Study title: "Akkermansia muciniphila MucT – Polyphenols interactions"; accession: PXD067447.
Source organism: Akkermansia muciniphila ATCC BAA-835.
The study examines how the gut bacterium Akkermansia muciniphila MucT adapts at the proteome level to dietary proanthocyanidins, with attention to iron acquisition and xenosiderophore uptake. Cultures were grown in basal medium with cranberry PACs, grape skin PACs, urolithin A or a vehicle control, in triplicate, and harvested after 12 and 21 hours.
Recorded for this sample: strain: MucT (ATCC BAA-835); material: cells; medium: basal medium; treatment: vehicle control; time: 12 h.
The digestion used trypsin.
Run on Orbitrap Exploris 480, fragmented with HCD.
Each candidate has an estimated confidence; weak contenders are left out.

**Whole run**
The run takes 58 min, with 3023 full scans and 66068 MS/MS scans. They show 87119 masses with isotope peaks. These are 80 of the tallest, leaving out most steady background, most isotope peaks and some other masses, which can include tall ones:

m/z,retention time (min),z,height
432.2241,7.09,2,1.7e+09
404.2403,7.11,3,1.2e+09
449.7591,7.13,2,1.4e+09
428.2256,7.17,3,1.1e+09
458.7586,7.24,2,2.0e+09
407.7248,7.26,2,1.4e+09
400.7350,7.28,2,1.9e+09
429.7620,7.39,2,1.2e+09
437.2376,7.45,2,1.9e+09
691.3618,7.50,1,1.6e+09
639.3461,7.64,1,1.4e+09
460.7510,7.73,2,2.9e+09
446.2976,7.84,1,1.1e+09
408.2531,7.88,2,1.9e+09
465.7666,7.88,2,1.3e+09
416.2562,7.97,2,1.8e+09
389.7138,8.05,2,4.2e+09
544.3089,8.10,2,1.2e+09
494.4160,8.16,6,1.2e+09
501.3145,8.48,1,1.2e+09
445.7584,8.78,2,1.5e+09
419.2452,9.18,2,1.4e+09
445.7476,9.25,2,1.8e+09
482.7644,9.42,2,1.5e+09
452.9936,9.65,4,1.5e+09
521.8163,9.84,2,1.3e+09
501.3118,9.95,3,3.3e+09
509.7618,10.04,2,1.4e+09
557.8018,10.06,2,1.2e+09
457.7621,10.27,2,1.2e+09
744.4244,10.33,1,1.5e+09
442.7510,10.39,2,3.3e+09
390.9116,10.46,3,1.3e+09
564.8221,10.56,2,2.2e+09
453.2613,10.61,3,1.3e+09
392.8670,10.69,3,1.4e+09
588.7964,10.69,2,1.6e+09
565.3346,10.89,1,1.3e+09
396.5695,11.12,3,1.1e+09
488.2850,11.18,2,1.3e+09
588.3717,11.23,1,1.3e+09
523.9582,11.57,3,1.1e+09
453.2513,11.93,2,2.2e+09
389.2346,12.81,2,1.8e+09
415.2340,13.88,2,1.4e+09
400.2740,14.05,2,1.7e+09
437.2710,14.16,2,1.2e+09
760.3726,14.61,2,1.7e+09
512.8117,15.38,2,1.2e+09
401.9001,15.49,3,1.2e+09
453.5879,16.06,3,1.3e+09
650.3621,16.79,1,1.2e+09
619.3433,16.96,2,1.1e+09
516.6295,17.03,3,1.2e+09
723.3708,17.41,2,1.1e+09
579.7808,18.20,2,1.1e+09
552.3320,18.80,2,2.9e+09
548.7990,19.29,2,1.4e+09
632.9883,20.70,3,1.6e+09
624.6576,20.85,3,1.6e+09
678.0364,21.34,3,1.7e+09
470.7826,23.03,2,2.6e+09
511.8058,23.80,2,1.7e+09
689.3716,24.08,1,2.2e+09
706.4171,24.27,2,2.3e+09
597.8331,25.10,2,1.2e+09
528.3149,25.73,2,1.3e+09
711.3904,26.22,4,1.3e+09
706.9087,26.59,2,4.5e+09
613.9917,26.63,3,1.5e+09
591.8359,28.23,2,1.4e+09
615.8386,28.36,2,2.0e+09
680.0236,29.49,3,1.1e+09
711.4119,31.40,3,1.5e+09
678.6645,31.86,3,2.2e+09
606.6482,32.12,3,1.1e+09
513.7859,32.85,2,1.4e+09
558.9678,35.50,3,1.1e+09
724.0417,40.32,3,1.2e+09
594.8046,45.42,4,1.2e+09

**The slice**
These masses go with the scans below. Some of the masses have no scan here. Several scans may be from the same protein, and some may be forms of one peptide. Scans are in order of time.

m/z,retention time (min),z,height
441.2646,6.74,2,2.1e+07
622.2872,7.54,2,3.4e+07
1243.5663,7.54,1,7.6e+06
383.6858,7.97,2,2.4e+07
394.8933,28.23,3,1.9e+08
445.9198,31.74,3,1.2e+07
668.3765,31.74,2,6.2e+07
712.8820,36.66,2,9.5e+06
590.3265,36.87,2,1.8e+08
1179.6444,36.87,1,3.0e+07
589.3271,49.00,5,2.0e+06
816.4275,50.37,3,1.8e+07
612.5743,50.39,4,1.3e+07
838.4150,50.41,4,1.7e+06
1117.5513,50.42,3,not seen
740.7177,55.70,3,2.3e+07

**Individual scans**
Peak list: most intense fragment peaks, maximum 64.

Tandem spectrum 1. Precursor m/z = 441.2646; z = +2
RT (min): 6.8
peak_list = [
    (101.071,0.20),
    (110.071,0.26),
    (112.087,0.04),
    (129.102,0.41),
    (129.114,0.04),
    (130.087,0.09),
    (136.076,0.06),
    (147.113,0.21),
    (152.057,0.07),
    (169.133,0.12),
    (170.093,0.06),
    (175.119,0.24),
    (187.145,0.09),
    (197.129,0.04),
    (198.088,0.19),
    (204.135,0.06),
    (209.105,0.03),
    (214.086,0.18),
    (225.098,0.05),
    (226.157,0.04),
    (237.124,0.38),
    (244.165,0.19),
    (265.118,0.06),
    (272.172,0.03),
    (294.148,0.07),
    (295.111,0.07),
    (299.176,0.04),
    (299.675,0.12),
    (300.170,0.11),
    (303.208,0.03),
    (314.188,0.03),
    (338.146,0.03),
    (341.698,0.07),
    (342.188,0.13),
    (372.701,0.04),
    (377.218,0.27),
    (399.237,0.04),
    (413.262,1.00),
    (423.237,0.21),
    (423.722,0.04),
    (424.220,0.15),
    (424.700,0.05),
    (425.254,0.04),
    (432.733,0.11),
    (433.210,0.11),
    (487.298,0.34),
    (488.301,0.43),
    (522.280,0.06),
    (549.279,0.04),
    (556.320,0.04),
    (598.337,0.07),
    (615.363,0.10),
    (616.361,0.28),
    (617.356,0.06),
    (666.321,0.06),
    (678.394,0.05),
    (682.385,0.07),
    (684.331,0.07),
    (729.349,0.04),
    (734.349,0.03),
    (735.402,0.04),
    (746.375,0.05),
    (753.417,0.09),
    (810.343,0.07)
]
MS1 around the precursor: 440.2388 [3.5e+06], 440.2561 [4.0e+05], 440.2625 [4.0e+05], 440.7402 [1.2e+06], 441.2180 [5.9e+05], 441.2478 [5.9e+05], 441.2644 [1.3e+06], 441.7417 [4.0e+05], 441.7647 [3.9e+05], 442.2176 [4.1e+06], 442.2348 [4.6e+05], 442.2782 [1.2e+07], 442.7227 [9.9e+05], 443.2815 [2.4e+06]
Ion assignments: {"129.102": "y1-H2O", "377.218": "y7++", "110.071": "immonium H", "147.113": "y1", "130.087": "y1-NH3", "753.417": "y7", "682.385": "y6", "341.698": "y6++", "204.135": "y2", "678.394": "b6", "735.402": "b7", "303.208": "y3"}
Possible peptides: {"KAHELVGK": "99%"}

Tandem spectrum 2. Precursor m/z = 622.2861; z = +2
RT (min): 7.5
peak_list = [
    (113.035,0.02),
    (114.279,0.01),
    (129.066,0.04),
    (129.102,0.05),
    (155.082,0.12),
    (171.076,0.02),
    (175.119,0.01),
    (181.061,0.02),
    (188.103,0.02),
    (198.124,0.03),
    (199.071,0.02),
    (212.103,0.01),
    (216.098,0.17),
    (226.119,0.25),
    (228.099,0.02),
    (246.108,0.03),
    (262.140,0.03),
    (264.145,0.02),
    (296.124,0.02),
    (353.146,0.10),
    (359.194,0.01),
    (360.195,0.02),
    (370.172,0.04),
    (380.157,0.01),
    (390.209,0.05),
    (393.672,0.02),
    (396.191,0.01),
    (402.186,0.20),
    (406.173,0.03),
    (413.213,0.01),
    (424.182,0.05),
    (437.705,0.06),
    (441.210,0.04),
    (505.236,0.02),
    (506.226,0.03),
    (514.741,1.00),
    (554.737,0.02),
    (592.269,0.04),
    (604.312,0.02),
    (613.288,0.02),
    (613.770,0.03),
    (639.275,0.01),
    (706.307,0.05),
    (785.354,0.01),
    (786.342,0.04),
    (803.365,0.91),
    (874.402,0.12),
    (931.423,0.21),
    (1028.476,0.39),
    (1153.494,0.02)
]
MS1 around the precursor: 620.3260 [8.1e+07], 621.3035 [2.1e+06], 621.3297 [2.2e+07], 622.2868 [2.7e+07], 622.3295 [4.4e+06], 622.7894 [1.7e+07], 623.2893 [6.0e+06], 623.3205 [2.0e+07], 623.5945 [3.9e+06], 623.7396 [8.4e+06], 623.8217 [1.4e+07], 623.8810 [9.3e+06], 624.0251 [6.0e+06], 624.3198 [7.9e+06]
Ion assignments: {"514.741": "y10++", "803.365": "y7", "1028.476": "y10", "226.119": "int PGA", "931.423": "y9", "402.186": "y7++", "216.098": "b2", "155.082": "int PG", "874.402": "y8", "353.146": "b4-NH3", "437.705": "y8++", "390.209": "y3", "706.307": "y6", "424.182": "b5-NH3", "129.066": "int GA", "370.172": "b4", "786.342": "y7-NH3", "592.269": "y5", "441.210": "b5", "506.226": "y10-NH3++", "613.770": "precursor-NH3++", "505.236": "y4", "188.103": "a2", "199.071": "b2-NH3", "296.124": "b3-NH3", "393.672": "y7-NH3++", "613.288": "precursor-H2O++", "212.103": "int NP", "175.119": "y1", "785.354": "y7-H2O", "413.213": "a5"}
Possible peptides: {"TNPGAPNSDNTR": "99%"}

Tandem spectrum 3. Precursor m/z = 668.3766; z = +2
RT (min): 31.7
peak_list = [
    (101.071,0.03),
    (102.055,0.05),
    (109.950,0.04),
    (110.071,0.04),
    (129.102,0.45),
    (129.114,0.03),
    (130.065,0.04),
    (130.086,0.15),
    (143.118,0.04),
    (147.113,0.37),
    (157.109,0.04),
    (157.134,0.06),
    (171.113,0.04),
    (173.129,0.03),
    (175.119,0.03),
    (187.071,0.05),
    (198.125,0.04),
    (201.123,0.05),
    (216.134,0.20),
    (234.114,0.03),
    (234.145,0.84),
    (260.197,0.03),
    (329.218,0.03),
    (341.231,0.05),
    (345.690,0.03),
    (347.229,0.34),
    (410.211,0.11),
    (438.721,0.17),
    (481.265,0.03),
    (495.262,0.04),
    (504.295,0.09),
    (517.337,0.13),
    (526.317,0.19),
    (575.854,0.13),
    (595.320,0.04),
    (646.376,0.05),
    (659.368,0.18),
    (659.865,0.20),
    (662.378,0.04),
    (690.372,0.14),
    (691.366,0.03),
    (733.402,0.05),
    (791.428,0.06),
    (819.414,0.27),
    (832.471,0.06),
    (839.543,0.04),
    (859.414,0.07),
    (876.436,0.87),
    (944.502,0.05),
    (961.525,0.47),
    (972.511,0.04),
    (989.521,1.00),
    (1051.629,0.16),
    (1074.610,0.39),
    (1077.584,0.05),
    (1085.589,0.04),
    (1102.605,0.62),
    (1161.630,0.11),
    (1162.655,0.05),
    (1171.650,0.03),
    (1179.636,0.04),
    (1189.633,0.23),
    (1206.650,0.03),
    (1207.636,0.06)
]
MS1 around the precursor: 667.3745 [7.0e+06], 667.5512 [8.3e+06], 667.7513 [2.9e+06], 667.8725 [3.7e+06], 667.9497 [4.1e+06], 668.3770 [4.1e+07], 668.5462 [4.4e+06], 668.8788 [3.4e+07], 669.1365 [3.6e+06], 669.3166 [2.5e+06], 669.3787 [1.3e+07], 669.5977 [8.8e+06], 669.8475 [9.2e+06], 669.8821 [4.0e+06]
Ion assignments: {"989.521": "b8", "876.436": "b7", "234.145": "y2", "1102.605": "b9", "961.525": "a8", "129.102": "y1-H2O", "1074.610": "a9", "147.113": "y1", "347.229": "y3", "819.414": "b6", "1189.633": "b10", "216.134": "y2-H2O", "659.865": "precursor-NH3++", "659.368": "precursor-H2O++", "438.721": "b7++", "130.086": "y1-NH3", "690.372": "b5", "517.337": "y5", "410.211": "b6++", "1161.630": "y10-H2O", "504.295": "b4", "859.414": "b7-NH3", "201.123": "int LS", "646.376": "y6", "187.071": "int EG", "102.055": "immonium E", "341.231": "b3", "595.320": "b10++", "662.378": "a5", "171.113": "int GI", "495.262": "b8++", "143.118": "int GI-CO", "1179.636": "y10", "129.114": "a1", "173.129": "int LS-CO", "329.218": "y3-H2O", "345.690": "b5++"}
Possible peptides: {"RIAYWEGILSK": "99%"}

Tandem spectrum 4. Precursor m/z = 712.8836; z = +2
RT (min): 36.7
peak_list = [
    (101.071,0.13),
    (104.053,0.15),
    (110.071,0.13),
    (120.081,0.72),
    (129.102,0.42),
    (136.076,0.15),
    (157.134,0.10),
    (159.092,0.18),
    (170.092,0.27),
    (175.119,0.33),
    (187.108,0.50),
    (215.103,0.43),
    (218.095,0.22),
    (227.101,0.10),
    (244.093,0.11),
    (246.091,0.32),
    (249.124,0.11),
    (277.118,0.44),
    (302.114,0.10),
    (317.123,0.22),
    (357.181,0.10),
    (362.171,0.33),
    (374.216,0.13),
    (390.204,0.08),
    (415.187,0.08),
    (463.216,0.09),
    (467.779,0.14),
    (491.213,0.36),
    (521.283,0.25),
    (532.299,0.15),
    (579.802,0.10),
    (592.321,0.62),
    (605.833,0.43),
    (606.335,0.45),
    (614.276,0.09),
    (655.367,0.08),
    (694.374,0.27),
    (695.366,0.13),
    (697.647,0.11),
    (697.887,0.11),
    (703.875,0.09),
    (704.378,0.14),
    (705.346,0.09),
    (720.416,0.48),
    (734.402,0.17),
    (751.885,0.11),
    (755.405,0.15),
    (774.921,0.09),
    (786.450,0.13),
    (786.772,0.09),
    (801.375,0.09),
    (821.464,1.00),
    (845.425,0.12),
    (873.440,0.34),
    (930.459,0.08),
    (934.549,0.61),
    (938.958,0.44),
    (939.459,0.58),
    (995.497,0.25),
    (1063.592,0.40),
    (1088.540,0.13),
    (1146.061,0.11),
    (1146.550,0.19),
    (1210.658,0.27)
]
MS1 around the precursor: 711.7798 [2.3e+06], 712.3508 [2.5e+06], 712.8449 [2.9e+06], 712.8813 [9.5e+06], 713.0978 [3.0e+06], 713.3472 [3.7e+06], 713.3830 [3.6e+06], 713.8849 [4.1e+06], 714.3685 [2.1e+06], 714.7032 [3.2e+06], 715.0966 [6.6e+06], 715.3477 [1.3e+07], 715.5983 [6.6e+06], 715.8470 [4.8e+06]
Ion assignments: {"821.464": "y7", "120.081": "immonium F", "592.321": "y5", "934.549": "y8", "187.108": "a2", "720.416": "y6", "606.335": "y10++ isotope", "277.118": "int FE", "215.103": "b2", "605.833": "y10++", "1063.592": "y9", "491.213": "b4", "175.119": "y1", "362.171": "b3", "1210.658": "y10", "521.283": "y4", "532.299": "y9++", "704.378": "precursor-H2O++ isotope", "467.779": "y8++", "374.216": "y3", "101.071": "immonium Q", "249.124": "int FE-CO", "703.875": "precursor-H2O++", "463.216": "a4", "705.346": "b6", "390.204": "int FEL", "655.367": "y11++"}
Possible peptides: {"DVFELTKAFAQR": "99%"}

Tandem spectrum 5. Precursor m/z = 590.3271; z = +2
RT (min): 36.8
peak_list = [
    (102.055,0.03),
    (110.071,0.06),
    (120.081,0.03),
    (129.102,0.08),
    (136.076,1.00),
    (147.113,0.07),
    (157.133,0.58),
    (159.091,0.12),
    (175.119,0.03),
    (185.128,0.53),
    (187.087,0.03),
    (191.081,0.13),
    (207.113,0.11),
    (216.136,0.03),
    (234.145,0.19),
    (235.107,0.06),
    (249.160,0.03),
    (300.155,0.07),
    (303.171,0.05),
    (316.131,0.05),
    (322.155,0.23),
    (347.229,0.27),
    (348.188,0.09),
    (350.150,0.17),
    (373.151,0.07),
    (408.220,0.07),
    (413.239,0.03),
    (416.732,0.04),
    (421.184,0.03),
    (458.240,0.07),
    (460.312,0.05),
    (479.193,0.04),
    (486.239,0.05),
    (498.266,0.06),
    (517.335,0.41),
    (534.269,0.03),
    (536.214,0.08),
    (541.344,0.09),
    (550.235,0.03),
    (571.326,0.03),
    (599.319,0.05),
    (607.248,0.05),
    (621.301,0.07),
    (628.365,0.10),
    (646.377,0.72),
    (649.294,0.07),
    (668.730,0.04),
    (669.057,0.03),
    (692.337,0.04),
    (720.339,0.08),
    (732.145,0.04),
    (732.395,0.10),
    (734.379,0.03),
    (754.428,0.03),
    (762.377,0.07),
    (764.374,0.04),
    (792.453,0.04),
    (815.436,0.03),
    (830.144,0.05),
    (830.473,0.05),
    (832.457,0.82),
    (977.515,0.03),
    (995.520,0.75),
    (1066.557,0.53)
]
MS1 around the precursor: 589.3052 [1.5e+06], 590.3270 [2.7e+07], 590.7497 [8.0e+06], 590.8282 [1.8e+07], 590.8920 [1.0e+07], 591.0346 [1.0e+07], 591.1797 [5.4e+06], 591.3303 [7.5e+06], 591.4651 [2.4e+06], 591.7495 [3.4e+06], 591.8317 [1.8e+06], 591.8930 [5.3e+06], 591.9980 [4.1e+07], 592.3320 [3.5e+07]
Against scan 3, this peptide measures about 156.10 Da lighter. Shared peaks include scan 3's y1, y2, y3, y5 and y6. Moved by the same mass: scan 3's b3 to 185.128 (b2 here), b4 to 348.188 (b3 here), b5 to 534.269 (b4 here), b7 to 720.339 (b6 here).
Ion assignments: {"136.076": "immonium Y", "832.457": "y7", "995.520": "y8", "646.377": "y6", "157.133": "a2", "185.128": "b2", "1066.557": "y9", "517.335": "y5", "347.229": "y3", "322.155": "int YW-CO", "234.145": "y2", "350.150": "int YW", "159.091": "immonium W", "207.113": "int AY-CO", "628.365": "y6-H2O", "348.188": "b3", "129.102": "y1-H2O", "536.214": "int YWEG", "720.339": "b6", "373.151": "int WEG", "147.113": "y1", "300.155": "int EGI", "408.220": "y7-NH3++", "498.266": "y8++", "235.107": "int AY", "316.131": "int WE", "460.312": "y4", "479.193": "int YWE", "416.732": "y7++", "692.337": "a6", "815.436": "y7-NH3", "413.239": "int EGIL", "534.269": "b4", "421.184": "int AYW", "102.055": "immonium E", "977.515": "y8-H2O", "216.136": "y2-H2O"}
Possible peptides: {"IAYWEGILSK": "99%"}

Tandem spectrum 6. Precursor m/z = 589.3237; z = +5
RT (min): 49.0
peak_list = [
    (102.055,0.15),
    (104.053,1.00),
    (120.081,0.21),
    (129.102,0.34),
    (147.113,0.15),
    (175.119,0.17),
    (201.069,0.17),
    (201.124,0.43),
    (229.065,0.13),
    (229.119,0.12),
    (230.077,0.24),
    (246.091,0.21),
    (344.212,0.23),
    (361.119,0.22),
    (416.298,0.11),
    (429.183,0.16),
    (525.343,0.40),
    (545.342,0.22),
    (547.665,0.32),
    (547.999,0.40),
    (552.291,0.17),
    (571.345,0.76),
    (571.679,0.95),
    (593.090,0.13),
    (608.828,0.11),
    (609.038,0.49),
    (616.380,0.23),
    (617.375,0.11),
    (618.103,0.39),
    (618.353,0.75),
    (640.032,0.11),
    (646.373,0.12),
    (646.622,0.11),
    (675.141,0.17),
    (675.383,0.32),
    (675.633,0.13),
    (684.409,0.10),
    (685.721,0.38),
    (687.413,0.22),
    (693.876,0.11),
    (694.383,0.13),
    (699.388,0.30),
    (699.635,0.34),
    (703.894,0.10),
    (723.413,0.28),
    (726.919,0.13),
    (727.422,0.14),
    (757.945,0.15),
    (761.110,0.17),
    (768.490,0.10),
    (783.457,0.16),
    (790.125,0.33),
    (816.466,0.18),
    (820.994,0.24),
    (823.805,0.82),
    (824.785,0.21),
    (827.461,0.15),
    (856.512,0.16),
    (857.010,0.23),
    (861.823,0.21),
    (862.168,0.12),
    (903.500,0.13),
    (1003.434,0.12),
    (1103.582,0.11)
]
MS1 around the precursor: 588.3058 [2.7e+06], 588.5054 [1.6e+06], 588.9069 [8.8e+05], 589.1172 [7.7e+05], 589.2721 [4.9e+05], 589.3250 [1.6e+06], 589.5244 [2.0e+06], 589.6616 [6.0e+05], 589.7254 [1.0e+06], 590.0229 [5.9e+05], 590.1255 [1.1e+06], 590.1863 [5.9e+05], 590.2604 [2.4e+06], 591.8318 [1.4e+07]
Ion assignments: {"104.053": "immonium M", "823.805": "y22+++", "685.721": "y18+++", "790.125": "y21+++", "723.413": "y19+++", "616.380": "y5", "344.212": "y6++", "545.342": "y4", "361.119": "b3", "687.413": "y6", "120.081": "immonium F", "246.091": "b2", "816.466": "y7", "552.291": "y10++", "175.119": "y1", "761.110": "y20+++", "757.945": "y14++", "102.055": "immonium E", "229.065": "b2-NH3", "694.383": "y13++ isotope", "1103.582": "y10", "608.828": "y11++", "693.876": "y13++", "416.298": "y3", "640.032": "y17+++"}
Possible peptides: {"MNDITSILHQFKKGLLSAEEAAEKIR": "99%"}

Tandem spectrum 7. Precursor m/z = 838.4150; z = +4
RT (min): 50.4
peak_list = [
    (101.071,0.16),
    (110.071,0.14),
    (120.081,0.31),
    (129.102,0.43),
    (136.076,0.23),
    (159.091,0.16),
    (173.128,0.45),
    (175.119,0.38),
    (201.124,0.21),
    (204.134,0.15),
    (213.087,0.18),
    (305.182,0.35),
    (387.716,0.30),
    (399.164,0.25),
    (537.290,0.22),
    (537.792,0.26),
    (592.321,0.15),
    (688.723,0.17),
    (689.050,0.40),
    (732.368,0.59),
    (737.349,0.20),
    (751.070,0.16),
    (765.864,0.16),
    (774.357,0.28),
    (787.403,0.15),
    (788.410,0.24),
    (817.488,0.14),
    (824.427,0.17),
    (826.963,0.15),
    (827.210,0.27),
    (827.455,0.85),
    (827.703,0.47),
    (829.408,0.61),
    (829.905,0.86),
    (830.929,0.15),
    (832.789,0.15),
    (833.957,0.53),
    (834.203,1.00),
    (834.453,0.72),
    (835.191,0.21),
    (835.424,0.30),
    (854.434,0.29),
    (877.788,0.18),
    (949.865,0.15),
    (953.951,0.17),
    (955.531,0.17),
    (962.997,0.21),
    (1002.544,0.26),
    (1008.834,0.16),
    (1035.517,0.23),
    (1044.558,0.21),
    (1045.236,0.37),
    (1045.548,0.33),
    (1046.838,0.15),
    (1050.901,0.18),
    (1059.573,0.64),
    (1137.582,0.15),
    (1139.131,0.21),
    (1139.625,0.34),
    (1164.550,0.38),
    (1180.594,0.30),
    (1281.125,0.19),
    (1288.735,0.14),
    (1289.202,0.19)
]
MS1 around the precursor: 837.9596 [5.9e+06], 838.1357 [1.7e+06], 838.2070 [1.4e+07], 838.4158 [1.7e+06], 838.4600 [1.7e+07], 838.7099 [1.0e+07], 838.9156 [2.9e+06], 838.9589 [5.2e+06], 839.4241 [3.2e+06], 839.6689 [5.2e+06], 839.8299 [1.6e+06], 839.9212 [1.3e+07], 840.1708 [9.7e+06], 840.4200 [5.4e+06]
Ion assignments: {"173.128": "a2", "175.119": "y1", "120.081": "immonium F", "1180.594": "y21++", "1035.517": "y18-H2O++", "136.076": "immonium Y", "962.997": "y17++", "201.124": "b2", "877.788": "y24+++", "101.071": "immonium Q", "787.403": "y21+++", "592.321": "y5"}
Possible peptides: {"LSDEQFASISNAYGTDARDVFELTKAFAQR": "60%", "something else": "40%"}

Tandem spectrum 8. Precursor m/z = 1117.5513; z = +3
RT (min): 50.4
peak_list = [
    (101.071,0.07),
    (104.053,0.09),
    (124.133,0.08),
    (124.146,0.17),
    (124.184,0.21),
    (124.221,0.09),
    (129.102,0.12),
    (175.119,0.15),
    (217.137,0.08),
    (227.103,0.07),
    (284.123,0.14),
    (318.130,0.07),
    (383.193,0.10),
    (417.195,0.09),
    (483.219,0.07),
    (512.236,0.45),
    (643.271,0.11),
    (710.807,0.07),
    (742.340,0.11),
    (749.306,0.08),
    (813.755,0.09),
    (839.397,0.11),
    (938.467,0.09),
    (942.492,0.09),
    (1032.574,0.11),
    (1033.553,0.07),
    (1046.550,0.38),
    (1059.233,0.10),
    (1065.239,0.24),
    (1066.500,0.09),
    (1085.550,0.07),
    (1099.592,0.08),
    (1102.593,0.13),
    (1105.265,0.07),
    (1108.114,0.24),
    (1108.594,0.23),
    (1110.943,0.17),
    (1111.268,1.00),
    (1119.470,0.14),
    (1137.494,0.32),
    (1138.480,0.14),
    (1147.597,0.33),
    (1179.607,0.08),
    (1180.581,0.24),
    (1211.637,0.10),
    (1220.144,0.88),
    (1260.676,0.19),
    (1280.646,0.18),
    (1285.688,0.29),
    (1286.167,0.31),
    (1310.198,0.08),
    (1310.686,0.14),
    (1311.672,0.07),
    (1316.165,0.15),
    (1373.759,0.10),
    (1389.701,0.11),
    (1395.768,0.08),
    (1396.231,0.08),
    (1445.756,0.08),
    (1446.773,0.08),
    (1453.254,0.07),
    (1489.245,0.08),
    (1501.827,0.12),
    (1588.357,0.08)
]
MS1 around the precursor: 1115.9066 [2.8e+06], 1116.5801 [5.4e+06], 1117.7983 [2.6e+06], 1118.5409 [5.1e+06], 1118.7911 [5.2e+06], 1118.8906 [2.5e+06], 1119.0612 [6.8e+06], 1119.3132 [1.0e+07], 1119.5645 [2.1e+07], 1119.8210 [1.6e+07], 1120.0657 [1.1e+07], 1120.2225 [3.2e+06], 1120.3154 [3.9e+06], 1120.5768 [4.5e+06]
Ion assignments: {"1180.581": "y21++", "1280.646": "y23++", "1316.165": "y24++", "175.119": "y1", "1389.701": "y25++", "101.071": "immonium Q"}
Possible peptides: {"LSDEQFASISNAYGTDARDVFELTKAFAQR": "60%", "something else": "40%"}

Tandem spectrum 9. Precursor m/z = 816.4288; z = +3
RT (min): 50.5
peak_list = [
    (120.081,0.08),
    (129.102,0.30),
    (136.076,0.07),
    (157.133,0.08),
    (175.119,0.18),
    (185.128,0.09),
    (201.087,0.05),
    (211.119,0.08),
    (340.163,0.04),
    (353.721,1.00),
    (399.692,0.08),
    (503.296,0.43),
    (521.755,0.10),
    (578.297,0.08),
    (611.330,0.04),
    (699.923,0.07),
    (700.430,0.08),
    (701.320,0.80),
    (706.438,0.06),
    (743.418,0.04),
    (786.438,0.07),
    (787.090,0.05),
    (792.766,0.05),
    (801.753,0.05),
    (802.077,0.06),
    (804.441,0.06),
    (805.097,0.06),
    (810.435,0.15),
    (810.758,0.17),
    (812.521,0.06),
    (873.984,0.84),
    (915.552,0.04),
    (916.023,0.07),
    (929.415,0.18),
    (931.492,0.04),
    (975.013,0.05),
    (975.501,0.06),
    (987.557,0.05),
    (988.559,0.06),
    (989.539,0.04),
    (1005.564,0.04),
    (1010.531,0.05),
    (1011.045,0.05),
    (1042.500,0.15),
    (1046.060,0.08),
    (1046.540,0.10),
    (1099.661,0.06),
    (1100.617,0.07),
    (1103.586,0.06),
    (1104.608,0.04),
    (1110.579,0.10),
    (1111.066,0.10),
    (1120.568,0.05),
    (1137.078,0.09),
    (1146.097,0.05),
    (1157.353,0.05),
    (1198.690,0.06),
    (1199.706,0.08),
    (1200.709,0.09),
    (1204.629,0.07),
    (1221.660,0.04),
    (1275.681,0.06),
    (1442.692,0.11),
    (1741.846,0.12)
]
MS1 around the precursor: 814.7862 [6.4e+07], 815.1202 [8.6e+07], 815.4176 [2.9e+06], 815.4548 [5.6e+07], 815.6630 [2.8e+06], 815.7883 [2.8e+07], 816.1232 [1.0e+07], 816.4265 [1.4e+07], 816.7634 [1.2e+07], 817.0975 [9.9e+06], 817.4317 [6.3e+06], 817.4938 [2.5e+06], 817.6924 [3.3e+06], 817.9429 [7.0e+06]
Ion assignments: {"353.721": "y5++", "873.984": "y15++", "701.320": "b7", "503.296": "y8++", "929.415": "b9", "175.119": "y1", "810.758": "precursor-NH3+++", "810.435": "precursor-H2O+++", "1042.500": "b10", "1741.846": "b17", "1442.692": "b14", "521.755": "b10++", "1110.579": "y20++", "1137.078": "b21++", "185.128": "int LA", "578.297": "b11++", "399.692": "b8++", "211.119": "b2-NH3", "1046.060": "y19++", "157.133": "int LA-CO", "136.076": "immonium Y", "1204.629": "y10-NH3", "804.441": "y6-NH3", "706.438": "y5", "1103.586": "y9-NH3", "988.559": "y8-NH3", "1275.681": "y11-NH3", "201.087": "int EA", "1010.531": "y18++", "975.013": "y17++", "931.492": "y16++", "1221.660": "y10", "611.330": "y10++", "340.163": "b3-NH3"}
Possible peptides: {"AREAASDPMLLATDLADYLVRR": "99%"}

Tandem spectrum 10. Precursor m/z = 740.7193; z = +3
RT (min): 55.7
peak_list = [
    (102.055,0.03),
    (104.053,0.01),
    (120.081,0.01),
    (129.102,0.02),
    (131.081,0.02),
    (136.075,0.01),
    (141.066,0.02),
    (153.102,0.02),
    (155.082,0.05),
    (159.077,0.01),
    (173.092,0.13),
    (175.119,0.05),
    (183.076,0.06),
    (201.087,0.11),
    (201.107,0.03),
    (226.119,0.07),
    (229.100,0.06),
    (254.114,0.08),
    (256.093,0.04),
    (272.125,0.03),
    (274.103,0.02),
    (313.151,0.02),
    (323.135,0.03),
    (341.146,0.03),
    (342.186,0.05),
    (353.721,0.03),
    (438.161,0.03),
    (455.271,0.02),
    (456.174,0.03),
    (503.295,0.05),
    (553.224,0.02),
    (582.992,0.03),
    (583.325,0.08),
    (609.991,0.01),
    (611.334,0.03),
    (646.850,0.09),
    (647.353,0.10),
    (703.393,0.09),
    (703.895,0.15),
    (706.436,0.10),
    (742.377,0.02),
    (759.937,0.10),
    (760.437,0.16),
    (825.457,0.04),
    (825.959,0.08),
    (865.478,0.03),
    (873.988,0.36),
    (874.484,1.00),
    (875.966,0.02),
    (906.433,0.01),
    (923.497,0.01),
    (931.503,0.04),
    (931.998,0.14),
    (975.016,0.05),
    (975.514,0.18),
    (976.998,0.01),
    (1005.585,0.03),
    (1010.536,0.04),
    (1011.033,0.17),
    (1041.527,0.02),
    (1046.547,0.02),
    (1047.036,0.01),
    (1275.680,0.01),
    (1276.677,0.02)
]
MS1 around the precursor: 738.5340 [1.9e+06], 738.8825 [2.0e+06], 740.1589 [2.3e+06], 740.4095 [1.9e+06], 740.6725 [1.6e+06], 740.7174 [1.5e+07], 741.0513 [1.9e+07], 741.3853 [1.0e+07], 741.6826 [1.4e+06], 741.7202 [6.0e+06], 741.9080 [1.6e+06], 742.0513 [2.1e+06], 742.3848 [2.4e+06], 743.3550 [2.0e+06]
Against scan 9, this peptide measures about 227.13 Da lighter. Recurring here: scan 9's y5, y5++, y8++, y10++, y15++, y16++, y17++ and y18++.
Ion assignments: {"874.484": "y7-H2O", "873.988": "y15++", "760.437": "y13++ isotope", "703.895": "y12++ isotope", "173.092": "a2", "201.087": "b2", "759.937": "y13++", "647.353": "y11++ isotope", "706.436": "y5", "703.393": "y12++", "646.850": "y11++", "254.114": "b3-H2O", "229.100": "int PM", "183.076": "b2-H2O", "503.295": "y8++", "975.016": "y17++", "342.186": "int PML", "175.119": "y1", "931.503": "y16++", "256.093": "int ASD-H2O", "825.457": "y14++", "1010.536": "y18++", "1005.585": "y8", "201.107": "int PM-CO", "341.146": "b4-H2O", "865.478": "y15-NH3++", "102.055": "a1", "353.721": "y5++", "272.125": "b3", "456.174": "b5-H2O", "611.334": "y10++", "131.081": "int AS-CO", "553.224": "b6-H2O", "274.103": "int ASD", "141.066": "int AS-H2O", "1276.677": "y11-NH3 isotope", "455.271": "int PMLL", "104.053": "immonium M", "136.075": "immonium Y", "1275.680": "y11-NH3", "159.077": "int AS"}
Possible peptides: {"EAASDPMLLATDLADYLVRR": "99%"}

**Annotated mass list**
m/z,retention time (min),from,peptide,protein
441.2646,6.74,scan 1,KAHELVGK,argH
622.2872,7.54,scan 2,TNPGAPNSDNTR,argH
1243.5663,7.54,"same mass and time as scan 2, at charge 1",TNPGAPNSDNTR,argH
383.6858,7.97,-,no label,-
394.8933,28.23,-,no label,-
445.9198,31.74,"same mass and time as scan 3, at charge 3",RIAYWEGILSK,argH
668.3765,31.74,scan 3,RIAYWEGILSK,argH
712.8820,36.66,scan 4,DVFELTKAFAQR,argH
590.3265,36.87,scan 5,IAYWEGILSK,argH
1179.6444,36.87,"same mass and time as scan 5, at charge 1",IAYWEGILSK,argH
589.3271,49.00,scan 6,MNDITSILHQFKKGLLSAEEAAEKIR,NCAIR mutase (PurE)-related protein-like protein (B2ULM7)
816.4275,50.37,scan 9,AREAASDPMLLATDLADYLVRR,argH
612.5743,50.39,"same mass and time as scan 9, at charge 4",AREAASDPMLLATDLADYLVRR,argH
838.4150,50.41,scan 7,LSDEQFASISNAYGTDARDVFELTKAFAQR (uncertain),"argH, if the peptide is right"
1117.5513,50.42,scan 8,LSDEQFASISNAYGTDARDVFELTKAFAQR (uncertain),"argH, if the peptide is right"
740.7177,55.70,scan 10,EAASDPMLLATDLADYLVRR,argH

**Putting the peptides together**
- Scans 1, 2, 3, 4, 5, 9 and 10: 7 peptides of Argininosuccinate lyase (argH, B2UQD9). These scans cover residues 356-377, 383-390, 423-446 and 448-458 of its 458 residues. Scans 7 and 8 may belong here too.